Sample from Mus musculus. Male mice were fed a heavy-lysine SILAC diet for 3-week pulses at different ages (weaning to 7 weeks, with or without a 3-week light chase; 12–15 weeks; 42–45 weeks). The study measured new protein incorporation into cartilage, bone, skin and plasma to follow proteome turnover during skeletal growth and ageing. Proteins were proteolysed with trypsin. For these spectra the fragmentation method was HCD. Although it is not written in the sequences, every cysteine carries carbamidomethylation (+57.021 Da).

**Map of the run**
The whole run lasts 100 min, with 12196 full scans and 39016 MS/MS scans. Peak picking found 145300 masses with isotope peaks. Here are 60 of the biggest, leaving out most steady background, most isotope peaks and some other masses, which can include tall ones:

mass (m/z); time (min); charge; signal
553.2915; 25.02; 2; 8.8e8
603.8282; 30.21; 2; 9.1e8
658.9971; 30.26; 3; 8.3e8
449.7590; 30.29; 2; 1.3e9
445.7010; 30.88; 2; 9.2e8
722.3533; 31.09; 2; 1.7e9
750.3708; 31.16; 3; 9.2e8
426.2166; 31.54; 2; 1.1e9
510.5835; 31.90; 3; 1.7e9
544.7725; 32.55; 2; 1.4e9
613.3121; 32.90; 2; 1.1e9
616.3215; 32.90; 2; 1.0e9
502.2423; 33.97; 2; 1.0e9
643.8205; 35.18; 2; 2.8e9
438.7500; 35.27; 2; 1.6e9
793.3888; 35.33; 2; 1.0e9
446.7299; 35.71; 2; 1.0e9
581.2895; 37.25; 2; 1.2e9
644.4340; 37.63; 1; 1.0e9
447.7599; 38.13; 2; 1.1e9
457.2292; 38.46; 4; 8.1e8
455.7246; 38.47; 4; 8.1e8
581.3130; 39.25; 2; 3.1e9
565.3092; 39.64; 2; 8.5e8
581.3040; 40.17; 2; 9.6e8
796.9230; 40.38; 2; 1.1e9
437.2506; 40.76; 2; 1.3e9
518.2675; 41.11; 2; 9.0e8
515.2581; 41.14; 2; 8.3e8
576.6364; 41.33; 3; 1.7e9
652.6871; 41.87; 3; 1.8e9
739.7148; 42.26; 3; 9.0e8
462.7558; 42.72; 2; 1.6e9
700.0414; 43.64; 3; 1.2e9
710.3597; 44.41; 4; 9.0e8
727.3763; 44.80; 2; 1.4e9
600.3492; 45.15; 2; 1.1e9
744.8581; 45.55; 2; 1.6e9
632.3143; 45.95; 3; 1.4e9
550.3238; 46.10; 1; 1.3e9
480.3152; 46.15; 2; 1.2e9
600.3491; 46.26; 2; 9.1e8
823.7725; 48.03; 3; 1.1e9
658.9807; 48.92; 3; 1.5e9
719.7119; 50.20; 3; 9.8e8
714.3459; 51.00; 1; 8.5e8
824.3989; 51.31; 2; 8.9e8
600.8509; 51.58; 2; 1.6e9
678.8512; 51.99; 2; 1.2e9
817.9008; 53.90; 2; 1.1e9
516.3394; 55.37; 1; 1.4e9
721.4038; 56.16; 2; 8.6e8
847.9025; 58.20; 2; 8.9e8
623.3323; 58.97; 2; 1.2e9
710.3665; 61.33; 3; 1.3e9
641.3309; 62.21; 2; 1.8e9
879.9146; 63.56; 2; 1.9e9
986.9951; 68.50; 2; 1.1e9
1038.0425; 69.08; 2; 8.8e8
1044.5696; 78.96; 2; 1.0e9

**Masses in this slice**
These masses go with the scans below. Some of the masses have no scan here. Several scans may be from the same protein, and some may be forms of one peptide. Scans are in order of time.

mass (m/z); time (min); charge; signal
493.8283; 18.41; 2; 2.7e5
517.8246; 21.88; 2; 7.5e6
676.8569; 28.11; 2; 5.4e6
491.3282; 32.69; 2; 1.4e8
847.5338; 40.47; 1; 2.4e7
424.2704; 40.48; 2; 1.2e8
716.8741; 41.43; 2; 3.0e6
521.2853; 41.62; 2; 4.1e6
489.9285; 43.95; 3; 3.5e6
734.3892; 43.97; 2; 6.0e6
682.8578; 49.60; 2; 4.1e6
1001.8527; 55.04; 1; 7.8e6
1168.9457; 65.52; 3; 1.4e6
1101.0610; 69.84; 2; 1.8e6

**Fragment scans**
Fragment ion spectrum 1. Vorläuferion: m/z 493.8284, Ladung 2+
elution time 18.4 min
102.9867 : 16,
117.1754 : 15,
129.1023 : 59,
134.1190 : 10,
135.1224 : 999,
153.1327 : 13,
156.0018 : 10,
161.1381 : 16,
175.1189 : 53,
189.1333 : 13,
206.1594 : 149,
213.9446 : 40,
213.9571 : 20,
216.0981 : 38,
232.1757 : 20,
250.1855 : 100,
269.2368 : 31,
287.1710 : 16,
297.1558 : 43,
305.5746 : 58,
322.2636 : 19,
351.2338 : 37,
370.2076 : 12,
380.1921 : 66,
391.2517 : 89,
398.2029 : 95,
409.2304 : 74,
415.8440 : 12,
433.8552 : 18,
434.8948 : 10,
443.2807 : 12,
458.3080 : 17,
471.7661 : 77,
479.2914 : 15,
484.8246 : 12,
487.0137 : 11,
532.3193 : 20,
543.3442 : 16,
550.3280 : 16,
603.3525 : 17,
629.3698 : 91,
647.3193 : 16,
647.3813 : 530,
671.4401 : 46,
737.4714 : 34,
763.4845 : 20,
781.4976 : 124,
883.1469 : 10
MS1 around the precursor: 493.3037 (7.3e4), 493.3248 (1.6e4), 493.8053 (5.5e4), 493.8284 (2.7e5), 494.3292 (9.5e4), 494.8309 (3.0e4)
Best hit: AK[Label:13C(6)]K[Label:13C(6)]PAGATPK[Label:13C(6)] (very high, 99%)
Peak labels:
ion	m/z
y1-H2O+	135.1224
y1+	153.1327
b2-NH3+	189.1333
b2+	206.1594
y2-H2O+	232.1757
y2+	250.1855
internal K[Label:13C(6)]K[Label:13C(6)]	269.2368
internal PAGA	297.1558
b3-H2O+	322.2636
y3+	351.2338
y8++	391.2517
internal PAGAT	398.2029
y9++	458.3080
y5+	479.2914
precursor-H2O++	484.8246
y6-H2O+	532.3193
y6+	550.3280
y7-H2O+	629.3698
y7+	647.3813
b8+	737.4714
y8-H2O+	763.4845
y8+	781.4976

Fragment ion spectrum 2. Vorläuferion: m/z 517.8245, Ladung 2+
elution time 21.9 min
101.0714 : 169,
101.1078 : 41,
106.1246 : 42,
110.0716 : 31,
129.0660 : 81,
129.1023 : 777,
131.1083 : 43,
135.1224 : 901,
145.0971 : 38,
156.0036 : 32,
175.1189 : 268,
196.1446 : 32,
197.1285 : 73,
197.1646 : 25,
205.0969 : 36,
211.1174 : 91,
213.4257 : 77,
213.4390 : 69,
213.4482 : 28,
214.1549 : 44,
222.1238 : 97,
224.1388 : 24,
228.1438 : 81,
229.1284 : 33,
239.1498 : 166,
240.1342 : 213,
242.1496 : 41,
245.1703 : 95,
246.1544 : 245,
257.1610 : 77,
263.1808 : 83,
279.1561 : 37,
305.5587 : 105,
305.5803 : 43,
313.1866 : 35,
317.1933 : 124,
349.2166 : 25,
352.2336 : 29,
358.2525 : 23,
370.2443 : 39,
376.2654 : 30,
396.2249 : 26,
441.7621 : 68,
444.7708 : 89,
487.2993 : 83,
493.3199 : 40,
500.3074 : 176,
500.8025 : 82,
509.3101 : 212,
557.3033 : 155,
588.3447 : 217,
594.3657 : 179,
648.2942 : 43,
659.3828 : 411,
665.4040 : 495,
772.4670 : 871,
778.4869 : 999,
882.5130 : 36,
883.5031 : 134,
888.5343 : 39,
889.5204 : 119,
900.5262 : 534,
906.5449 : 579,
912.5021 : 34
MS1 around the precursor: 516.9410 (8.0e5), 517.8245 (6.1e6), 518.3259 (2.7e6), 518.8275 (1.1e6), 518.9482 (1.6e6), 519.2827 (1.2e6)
Best hit: K[Label:13C(6)]QLEK[Label:13C(6)]ENK[Label:13C(6)] (high, 90%)
Peak labels:
ion	m/z
Q immonium	101.0714
y1-H2O+	135.1224
b2-H2O+	245.1703
b2-NH3+	246.1544
y4-NH3++	257.1610
b2+	263.1808
b3-H2O+	358.2525
b3+	376.2654
y3+	396.2249
b7++	441.7621
b4-H2O+	487.2993
precursor-NH3++	509.3101
y5+	659.3828
y6+	772.4670
b7+	882.5130
y7-NH3+	883.5031
y7+	900.5262

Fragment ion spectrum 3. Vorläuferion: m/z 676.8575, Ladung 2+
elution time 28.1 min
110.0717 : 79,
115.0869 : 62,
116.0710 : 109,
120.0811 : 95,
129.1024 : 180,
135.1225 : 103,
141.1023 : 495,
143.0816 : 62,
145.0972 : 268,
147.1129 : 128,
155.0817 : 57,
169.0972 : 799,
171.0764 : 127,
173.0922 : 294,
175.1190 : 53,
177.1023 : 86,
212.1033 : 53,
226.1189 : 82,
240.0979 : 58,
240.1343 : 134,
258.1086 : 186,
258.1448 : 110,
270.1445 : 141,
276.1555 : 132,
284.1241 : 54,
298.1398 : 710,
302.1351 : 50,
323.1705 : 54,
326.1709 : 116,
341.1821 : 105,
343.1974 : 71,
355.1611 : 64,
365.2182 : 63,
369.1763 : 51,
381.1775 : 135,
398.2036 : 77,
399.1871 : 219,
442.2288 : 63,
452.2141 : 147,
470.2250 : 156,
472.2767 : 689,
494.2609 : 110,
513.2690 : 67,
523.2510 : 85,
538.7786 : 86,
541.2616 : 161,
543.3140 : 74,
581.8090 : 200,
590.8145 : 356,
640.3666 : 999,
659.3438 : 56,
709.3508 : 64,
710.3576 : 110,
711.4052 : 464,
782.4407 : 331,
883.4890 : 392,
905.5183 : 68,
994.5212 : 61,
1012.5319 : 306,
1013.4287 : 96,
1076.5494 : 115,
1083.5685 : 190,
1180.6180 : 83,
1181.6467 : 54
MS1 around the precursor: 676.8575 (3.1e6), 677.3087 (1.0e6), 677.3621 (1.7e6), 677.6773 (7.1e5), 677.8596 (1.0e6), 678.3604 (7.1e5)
Best hit: TAPAETAAPAPVEK (very high, 99%)
Peak labels:
ion	m/z
internal AA-CO	115.0869
y1-H2O+	129.1024
internal AP-CO	141.1023
internal AA	143.0816
a2+	145.0972
y1+	147.1129
b2-H2O+	155.0817
internal AP	169.0972
b2+	173.0922
internal APA	240.1343
y2-H2O+	258.1448
b3+	270.1445
y2+	276.1555
internal AET-H2O	284.1241
internal PAE	298.1398
internal AET	302.1351
b4-H2O+	323.1705
internal PVE	326.1709
b4+	341.1821
internal PAPV	365.2182
internal APAE	369.1763
internal PAET	399.1871
a5+	442.2288
b5-H2O+	452.2141
b5+	470.2250
y4+	472.2767
internal PAPVE	494.2609
internal PAETAA	541.2616
y5+	543.3140
y12-H2O++	581.8090
y12++	590.8145
y6+	640.3666
y7+	711.4052
y8+	782.4407
y9+	883.4890
y10-H2O+	994.5212
y10+	1012.5319
y11+	1083.5685
y12+	1180.6180

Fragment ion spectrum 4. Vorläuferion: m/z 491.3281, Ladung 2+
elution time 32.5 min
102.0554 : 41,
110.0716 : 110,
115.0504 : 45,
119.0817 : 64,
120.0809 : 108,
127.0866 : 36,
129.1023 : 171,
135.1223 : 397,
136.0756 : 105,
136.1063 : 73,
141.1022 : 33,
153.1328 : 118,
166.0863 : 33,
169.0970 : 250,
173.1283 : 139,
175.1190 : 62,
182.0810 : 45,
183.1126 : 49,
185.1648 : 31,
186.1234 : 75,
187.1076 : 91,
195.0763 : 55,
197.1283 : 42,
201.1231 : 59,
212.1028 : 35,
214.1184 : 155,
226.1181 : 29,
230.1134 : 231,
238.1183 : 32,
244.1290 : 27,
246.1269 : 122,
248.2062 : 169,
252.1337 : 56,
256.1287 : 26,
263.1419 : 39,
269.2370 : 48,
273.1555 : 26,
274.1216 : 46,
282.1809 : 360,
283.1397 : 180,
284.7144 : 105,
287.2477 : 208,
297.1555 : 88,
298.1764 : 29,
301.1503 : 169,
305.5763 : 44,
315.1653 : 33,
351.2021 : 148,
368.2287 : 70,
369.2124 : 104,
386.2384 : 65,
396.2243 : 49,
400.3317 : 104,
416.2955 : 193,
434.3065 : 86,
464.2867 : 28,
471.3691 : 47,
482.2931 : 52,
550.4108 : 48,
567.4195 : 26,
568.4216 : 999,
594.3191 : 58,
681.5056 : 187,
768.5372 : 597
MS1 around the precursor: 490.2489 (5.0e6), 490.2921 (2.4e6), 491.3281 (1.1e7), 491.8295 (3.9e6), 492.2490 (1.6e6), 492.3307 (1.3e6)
Best hit: GGVSLPALK[Label:13C(6)]K[Label:13C(6)] (very high, 99%)
Peak labels:
ion	m/z
b2+	115.0504
y1-H2O+	135.1223
y1-NH3+	136.1063
internal PA-CO	141.1022
y1+	153.1328
internal PA	169.0970
internal SL-CO	173.1283
internal SL-H2O	183.1126
a3+	186.1234
internal VS	187.1076
internal SL	201.1231
b3+	214.1184
internal GVS-H2O	226.1181
internal GVS	244.1290
internal LK[Label:13C(6)]	248.2062
y2-H2O+	269.2370
a4+	273.1555
internal LPA	282.1809
b4-H2O+	283.1397
y5++	284.7144
y2+	287.2477
internal SLP	298.1764
b4+	301.1503
internal SLPA	369.2124
b5-H2O+	396.2243
y3+	400.3317
internal PALK[Label:13C(6)]	416.2955
y8++	434.3065
y4+	471.3691
y5+	568.4216
y6+	681.5056
y7+	768.5372

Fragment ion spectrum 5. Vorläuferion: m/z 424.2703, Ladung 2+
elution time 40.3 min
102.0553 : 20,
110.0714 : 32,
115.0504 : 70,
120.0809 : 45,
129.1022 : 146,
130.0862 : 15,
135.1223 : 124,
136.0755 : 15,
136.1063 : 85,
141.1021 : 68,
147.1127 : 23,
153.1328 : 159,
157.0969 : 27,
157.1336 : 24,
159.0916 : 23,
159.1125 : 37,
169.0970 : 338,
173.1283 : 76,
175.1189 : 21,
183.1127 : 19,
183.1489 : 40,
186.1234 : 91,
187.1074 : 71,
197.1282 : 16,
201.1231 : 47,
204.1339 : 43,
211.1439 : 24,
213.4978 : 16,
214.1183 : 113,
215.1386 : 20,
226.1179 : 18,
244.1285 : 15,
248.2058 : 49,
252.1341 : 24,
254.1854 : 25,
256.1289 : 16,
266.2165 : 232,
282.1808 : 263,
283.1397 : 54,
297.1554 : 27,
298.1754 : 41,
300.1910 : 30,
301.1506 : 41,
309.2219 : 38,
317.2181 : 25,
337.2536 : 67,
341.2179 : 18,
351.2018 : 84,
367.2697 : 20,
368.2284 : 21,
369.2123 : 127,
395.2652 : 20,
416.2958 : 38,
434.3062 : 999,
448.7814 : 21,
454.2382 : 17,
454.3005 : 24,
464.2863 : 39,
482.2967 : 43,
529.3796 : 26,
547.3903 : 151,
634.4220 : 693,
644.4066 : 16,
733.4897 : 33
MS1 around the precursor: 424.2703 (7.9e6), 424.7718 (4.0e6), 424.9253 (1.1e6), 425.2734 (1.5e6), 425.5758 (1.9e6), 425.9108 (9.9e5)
Relative to scan 4, the neutral mass is about 134.12 Da lighter. Shared peaks include scan 4's b2+, b3+, b4+ and y1+. Shifted by that mass: scan 4's y3+ to 266.2165 (y2+ here), y4+ to 337.2536 (y3+ here), y5+ to 434.3062 (y4+ here), y6+ to 547.3903 (y5+ here), y7+ to 634.4220 (y6+ here).
Best hit: GGVSLPALK[Label:13C(6)] (very high, 99%)
Peak labels:
ion	m/z
b2+	115.0504
internal GV-CO	129.1022
y1-H2O+	135.1223
y1-NH3+	136.1063
internal PA-CO	141.1021
y1+	153.1328
internal GV	157.0969
internal VS-CO	159.1125
internal PA	169.0970
internal SL-CO	173.1283
internal SL-H2O	183.1127
internal LP-CO	183.1489
a3+	186.1234
internal VS	187.1074
internal SL	201.1231
internal LP	211.1439
b3+	214.1183
internal GVS-H2O	226.1179
internal GVS	244.1285
y2-H2O+	248.2058
y2+	266.2165
internal LPA	282.1808
b4-H2O+	283.1397
internal SLP	298.1754
internal VSL	300.1910
b4+	301.1506
y3+	337.2536
internal SLPA	369.2123
internal LPAL	395.2652
y4-H2O+	416.2958
y4+	434.3062
y5+	547.3903
y6+	634.4220
y7+	733.4897

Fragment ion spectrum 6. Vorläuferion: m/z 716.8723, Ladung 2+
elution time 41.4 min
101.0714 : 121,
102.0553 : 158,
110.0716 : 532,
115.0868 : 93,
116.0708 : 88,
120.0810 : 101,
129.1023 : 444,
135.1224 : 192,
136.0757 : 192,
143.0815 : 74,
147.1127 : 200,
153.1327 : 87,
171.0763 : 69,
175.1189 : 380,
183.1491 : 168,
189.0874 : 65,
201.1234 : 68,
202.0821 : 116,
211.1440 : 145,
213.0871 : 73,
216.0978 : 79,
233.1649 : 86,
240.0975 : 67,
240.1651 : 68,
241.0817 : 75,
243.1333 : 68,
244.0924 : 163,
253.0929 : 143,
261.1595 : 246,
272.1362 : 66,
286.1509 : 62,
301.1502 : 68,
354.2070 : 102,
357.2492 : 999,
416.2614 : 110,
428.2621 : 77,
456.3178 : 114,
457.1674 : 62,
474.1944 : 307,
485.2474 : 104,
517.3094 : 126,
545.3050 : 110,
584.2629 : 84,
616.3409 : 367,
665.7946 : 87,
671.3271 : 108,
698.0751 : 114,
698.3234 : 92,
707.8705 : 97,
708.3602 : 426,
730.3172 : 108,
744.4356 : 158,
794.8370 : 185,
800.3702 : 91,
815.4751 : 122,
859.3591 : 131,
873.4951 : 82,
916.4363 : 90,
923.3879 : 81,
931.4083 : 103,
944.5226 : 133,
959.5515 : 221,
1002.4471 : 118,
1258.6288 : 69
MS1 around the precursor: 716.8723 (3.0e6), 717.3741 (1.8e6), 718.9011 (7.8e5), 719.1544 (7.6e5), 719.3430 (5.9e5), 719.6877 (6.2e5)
Best hit: RDSDSILETLQR (moderate, 75%)
Peak labels:
ion	m/z
Q immonium	101.0714
E immonium	102.0553
y1+	175.1189
b2+	272.1362
y2-NH3+	286.1509
y3+	416.2614
b4-NH3+	457.1674
b4+	474.1944
y4+	517.3094
precursor-H2O++	707.8705
precursor-NH3++	708.3602
b8+	916.4363
y8+	959.5515
b11+	1258.6288

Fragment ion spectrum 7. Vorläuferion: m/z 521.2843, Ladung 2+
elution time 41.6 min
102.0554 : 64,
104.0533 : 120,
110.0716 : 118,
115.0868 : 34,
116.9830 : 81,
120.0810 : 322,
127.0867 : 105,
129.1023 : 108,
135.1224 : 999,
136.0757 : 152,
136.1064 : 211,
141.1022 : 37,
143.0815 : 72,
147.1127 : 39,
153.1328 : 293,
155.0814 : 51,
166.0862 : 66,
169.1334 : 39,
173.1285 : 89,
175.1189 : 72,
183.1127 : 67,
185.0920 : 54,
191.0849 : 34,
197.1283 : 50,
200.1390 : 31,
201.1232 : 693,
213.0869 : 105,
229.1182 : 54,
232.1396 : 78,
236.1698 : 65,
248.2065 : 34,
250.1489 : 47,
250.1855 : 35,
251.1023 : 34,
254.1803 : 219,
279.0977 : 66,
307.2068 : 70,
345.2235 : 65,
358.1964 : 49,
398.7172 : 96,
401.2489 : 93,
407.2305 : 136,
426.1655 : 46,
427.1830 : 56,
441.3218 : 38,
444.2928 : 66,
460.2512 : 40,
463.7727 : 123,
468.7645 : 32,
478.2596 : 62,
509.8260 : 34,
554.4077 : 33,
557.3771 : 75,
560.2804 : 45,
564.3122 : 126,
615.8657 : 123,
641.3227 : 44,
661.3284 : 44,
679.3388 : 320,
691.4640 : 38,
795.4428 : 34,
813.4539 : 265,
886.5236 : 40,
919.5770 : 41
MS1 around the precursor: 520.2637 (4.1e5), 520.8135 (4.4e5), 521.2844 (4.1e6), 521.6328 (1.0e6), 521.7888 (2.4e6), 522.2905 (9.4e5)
Best hit: DLK[Label:13C(6)]DYFTK[Label:13C(6)] (very high, 99%)
Peak labels:
ion	m/z
F immonium	120.0810
y1-H2O+	135.1224
Y immonium	136.0757
y1-NH3+	136.1064
y1+	153.1328
a2+	201.1232
b2+	229.1182
y2-H2O+	236.1698
internal LK[Label:13C(6)]	248.2065
internal K[Label:13C(6)]D	250.1489
internal DY-CO	251.1023
y2+	254.1803
internal DY	279.0977
b3-H2O+	345.2235
y6-NH3++	398.7172
y3+	401.2489
y6++	407.2305
internal DYF	426.1655
b4-H2O+	460.2512
y7++	463.7727
b4+	478.2596
internal K[Label:13C(6)]DYF	560.2804
y4+	564.3122
b5+	641.3227
y5-H2O+	661.3284
y5+	679.3388
y6-H2O+	795.4428
y6+	813.4539

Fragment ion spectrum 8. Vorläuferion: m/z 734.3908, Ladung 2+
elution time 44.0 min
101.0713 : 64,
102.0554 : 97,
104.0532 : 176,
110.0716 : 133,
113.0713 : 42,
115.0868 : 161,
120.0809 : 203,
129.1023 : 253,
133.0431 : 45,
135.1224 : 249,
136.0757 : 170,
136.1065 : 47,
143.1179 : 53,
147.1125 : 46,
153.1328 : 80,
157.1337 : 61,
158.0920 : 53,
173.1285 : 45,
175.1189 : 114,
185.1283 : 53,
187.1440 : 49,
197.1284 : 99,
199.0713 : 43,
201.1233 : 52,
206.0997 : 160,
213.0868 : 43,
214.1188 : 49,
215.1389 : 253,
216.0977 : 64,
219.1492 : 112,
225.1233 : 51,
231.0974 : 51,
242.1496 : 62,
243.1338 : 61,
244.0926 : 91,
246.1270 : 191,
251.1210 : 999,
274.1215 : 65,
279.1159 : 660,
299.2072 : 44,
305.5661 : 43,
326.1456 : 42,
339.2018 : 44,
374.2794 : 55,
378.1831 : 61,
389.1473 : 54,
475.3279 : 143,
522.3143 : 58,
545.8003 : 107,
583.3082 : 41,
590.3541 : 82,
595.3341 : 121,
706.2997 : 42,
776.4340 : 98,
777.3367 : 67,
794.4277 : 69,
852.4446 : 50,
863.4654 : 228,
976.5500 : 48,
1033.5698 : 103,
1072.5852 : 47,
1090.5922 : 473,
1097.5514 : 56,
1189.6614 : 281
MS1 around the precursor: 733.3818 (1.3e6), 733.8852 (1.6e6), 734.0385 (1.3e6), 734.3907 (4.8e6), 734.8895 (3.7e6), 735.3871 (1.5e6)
Best hit: MFVGGLSWDTSK[Label:13C(6)]K[Label:13C(6)] (very high, 99%)
Peak labels:
ion	m/z
M immonium	104.0532
F immonium	120.0809
y1-H2O+	135.1224
y1-NH3+	136.1065
y1+	153.1328
internal LS-CO	173.1285
internal LS	201.1233
internal VGG	214.1188
a2+	251.1210
b2+	279.1159
y3+	374.2794
b3+	378.1831
internal SWD	389.1473
y4+	475.3279
y10++	545.8003
y5+	590.3541
y11++	595.3341
y6+	776.4340
y7+	863.4654
y8+	976.5500
y9+	1033.5698
y10-H2O+	1072.5852
y10+	1090.5922
y11+	1189.6614

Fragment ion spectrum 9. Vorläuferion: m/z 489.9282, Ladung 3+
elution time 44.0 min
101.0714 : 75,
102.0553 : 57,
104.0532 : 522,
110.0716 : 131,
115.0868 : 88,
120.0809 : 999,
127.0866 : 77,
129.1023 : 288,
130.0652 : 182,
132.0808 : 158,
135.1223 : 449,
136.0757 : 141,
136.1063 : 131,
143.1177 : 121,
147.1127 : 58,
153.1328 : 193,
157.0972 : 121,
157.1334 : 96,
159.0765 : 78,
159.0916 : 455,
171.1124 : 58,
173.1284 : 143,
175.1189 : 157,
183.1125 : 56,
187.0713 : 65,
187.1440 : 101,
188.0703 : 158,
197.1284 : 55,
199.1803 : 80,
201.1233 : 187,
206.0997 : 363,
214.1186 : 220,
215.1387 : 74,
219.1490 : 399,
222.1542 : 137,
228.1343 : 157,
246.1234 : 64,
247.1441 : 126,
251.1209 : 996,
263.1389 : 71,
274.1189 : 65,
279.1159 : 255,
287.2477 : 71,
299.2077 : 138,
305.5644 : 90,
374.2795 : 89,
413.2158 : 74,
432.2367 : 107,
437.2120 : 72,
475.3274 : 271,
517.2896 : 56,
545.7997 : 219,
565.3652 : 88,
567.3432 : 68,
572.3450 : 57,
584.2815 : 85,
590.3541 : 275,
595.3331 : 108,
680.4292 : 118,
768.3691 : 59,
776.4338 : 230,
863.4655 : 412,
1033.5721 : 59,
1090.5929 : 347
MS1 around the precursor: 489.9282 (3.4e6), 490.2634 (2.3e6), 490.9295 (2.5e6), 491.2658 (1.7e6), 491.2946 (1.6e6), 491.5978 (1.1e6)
The same neutral mass as scan 8, at another charge and at about the same time. The peaks in common include scan 8's y4+, y5+, y6+, y7+, y9+, y10+, y10++ and y11++.
Best hit: MFVGGLSWDTSK[Label:13C(6)]K[Label:13C(6)] (very high, 99%)
Peak labels:
ion	m/z
M immonium	104.0532
F immonium	120.0809
internal VG-CO	129.1023
y1-H2O+	135.1223
y1-NH3+	136.1063
internal GL-CO	143.1177
y1+	153.1328
internal VG	157.0972
W immonium	159.0916
internal GL	171.1124
internal LS-CO	173.1284
internal LS-H2O	183.1125
internal LS	201.1233
internal VGG	214.1186
internal FV-CO	219.1490
internal SK[Label:13C(6)]	222.1542
internal GGL	228.1343
internal SW-CO	246.1234
internal FV	247.1441
a2+	251.1209
internal SW	274.1189
b2+	279.1159
y2+	287.2477
y3+	374.2795
y7++	432.2367
y4+	475.3274
y9++	517.2896
y10++	545.7997
y5-H2O+	572.3450
y5+	590.3541
y11++	595.3331
y6+	776.4338
y7+	863.4655
y9+	1033.5721
y10+	1090.5929

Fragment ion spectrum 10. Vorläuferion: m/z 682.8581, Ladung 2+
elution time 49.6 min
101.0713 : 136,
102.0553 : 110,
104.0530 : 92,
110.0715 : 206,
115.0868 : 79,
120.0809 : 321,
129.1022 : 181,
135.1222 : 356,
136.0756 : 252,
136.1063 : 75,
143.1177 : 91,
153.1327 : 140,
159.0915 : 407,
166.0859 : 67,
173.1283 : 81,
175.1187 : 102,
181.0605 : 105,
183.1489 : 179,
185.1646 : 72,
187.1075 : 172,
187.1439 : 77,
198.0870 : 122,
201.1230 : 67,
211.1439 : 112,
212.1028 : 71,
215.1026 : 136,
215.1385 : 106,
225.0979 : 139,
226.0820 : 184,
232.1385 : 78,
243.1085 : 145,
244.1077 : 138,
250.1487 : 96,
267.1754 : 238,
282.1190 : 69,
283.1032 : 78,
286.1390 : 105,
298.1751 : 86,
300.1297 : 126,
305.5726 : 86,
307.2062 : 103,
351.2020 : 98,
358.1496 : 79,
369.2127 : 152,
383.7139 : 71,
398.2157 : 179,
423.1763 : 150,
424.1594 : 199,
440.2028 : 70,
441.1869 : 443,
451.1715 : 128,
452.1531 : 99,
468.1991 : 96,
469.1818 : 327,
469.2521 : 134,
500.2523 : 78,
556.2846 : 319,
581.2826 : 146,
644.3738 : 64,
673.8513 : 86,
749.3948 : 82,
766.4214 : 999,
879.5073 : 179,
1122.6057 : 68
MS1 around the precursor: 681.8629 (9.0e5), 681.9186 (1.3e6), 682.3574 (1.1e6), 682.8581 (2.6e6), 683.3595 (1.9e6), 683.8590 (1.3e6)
Best hit: QNGWLPISAMNK[Label:13C(6)] (very high, 99%)
Peak labels:
ion	m/z
a1+	101.0713
M immonium	104.0530
y1-H2O+	135.1222
y1-NH3+	136.1063
y1+	153.1327
W immonium	159.0915
internal IS-CO	173.1283
internal LP-CO	183.1489
internal IS	201.1230
internal LP	211.1439
b2-H2O+	225.0979
b2-NH3+	226.0820
b2+	243.1085
internal GW	244.1077
y2-NH3+	250.1487
y2+	267.1754
b3-H2O+	282.1190
b3-NH3+	283.1032
internal PIS	298.1751
b3+	300.1297
internal NGW	358.1496
internal PISA	369.2127
y7++	383.7139
y3+	398.2157
b4-H2O+	468.1991
b4-NH3+	469.1818
y4+	469.2521
internal PISAM	500.2523
y5+	556.2846
b5-H2O+	581.2826
precursor-H2O++	673.8513
y7-NH3+	749.3948
y7+	766.4214
y8+	879.5073
y10+	1122.6057

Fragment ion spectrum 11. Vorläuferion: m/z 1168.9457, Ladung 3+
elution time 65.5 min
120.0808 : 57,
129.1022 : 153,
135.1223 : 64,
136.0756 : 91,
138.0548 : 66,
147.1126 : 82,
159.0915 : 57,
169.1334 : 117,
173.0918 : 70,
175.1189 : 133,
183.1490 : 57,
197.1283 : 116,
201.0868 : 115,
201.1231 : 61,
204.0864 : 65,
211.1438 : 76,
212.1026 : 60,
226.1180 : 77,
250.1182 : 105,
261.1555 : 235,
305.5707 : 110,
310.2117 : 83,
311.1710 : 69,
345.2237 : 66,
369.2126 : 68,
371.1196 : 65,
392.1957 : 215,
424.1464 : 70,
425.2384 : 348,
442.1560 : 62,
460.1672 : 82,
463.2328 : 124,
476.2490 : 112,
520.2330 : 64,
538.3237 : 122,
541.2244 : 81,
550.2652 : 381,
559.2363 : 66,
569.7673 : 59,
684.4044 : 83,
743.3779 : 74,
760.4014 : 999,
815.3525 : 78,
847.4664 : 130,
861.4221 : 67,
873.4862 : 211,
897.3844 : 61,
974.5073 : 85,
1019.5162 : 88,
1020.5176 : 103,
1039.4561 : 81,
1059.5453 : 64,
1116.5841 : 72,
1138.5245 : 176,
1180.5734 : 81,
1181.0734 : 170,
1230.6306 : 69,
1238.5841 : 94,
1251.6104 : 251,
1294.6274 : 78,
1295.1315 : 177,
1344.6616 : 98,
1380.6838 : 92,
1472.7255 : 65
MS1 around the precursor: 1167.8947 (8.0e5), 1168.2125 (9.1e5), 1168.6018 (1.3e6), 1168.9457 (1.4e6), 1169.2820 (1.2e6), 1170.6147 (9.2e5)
Best hit: NYPEGHQAAAVLPVLDLAQRQNGWLPISAMNK as its M+3 isotope (high, 85%)
Peak labels:
ion	m/z
y1-H2O+	129.1022
Y immonium	136.0756
y1+	147.1126
W immonium	159.0915
internal PV-CO	169.1334
internal LP-CO	183.1490
internal PV	197.1283
internal IS	201.1231
internal LP	211.1438
a2+	250.1182
y2+	261.1555
internal VLP	310.2117
internal PISA	369.2126
y3+	392.1957
internal PVLD	425.2384
y4+	463.2328
b10++	520.2330
internal PVLDL	538.3237
y5+	550.2652
b11++	569.7673
y7-NH3+	743.3779
y7+	760.4014
y8+	873.4862
b8+	897.3844
b10+	1039.4561
y10+	1116.5841
b11+	1138.5245
y11+	1230.6306
b12+	1251.6104

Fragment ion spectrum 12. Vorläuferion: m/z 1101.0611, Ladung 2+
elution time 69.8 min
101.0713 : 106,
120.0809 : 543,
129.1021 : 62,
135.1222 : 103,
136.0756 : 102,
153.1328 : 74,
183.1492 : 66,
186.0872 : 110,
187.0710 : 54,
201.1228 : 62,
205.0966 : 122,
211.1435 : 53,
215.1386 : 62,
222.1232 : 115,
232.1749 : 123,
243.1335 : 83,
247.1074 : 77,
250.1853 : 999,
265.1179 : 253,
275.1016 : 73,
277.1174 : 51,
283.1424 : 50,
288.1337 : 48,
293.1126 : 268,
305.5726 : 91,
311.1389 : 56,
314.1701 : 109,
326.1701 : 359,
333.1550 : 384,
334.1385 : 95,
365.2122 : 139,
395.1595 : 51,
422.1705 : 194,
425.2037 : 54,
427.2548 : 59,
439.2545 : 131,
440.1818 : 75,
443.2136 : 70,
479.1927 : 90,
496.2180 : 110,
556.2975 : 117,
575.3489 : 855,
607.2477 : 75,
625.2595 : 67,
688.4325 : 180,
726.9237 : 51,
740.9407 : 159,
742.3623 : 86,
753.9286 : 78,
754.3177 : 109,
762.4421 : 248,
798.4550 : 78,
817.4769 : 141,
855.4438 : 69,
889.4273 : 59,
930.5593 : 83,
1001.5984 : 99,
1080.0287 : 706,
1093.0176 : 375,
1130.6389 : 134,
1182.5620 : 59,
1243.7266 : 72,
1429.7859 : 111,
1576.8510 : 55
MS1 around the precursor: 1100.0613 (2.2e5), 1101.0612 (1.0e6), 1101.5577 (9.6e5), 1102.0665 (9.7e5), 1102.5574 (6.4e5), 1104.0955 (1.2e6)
Best hit: EYFGQFGEIEAIELPIDPK[Label:13C(6)] (very high, 99%)
Peak labels:
ion	m/z
Q immonium	101.0713
F immonium	120.0809
y1-H2O+	135.1222
Y immonium	136.0756
y1+	153.1328
internal LP-CO	183.1492
internal GQ	186.0872
internal GE	187.0710
internal FG	205.0966
internal LP	211.1435
internal EI-CO	215.1386
y2-H2O+	232.1749
internal EI	243.1335
y2+	250.1853
a2+	265.1179
b2-H2O+	275.1016
internal YF-CO	283.1424
b2+	293.1126
internal YF	311.1389
internal IEA	314.1701
internal PID	326.1701
internal FGQ	333.1550
internal FGE	334.1385
y3+	365.2122
b3-H2O+	422.1705
internal IEAI	427.2548
internal LPID	439.2545
b3+	440.1818
internal EIEA	443.2136
b4-H2O+	479.1927
internal YFGQ	496.2180
y5+	575.3489
b5-H2O+	607.2477
b5+	625.2595
y6+	688.4325
b6-H2O+	754.3177
y7+	817.4769
y8+	930.5593
y9+	1001.5984
y10+	1130.6389
y11+	1243.7266
y13+	1429.7859
y14+	1576.8510

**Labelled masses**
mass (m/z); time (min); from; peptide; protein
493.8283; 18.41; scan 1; AK[Label:13C(6)]K[Label:13C(6)]PAGATPK[Label:13C(6)]; H1-5
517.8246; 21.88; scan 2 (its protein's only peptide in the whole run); K[Label:13C(6)]QLEK[Label:13C(6)]ENK[Label:13C(6)]; Ccdc88a (rests on one peptide)
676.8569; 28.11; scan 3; TAPAETAAPAPVEK; H1-5
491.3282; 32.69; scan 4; GGVSLPALK[Label:13C(6)]K[Label:13C(6)]; H1-5
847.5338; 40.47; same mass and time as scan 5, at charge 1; GGVSLPALK[Label:13C(6)]; H1-5
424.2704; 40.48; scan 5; GGVSLPALK[Label:13C(6)]; H1-5
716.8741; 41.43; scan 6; RDSDSILETLQR (uncertain); Ndufv2, if the peptide is right
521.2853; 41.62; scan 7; DLK[Label:13C(6)]DYFTK[Label:13C(6)]; Hnrnpab
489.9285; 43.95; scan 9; MFVGGLSWDTSK[Label:13C(6)]K[Label:13C(6)]; Hnrnpab
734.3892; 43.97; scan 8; MFVGGLSWDTSK[Label:13C(6)]K[Label:13C(6)]; Hnrnpab
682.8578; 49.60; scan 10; QNGWLPISAMNK[Label:13C(6)]; Ndufv2
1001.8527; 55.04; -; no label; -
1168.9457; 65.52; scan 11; NYPEGHQAAAVLPVLDLAQRQNGWLPISAMNK as its M+3 isotope; Ndufv2
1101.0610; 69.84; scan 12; EYFGQFGEIEAIELPIDPK[Label:13C(6)]; Hnrnpab

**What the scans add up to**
- Scans 1, 3, 4 and 5: 4 peptides of Histone H1.5 (H1-5, P43276). These scans cover residues 4-17, 55-64 and 128-137 of its 223 residues.
- Scans 7, 8, 9 and 12: 3 peptides of Heterogeneous nuclear ribonucleoprotein A/B (Hnrnpab, Q99020). These scans cover residues 77-97 and 177-195 of its 285 residues.
- Scans 10 and 11: 2 peptides of NADH dehydrogenase [ubiquinone] flavoprotein 2, mitochondrial (Ndufv2, Q9D6J6). These scans cover residues 68-99 of its 248 residues. Scan 6 may belong here too.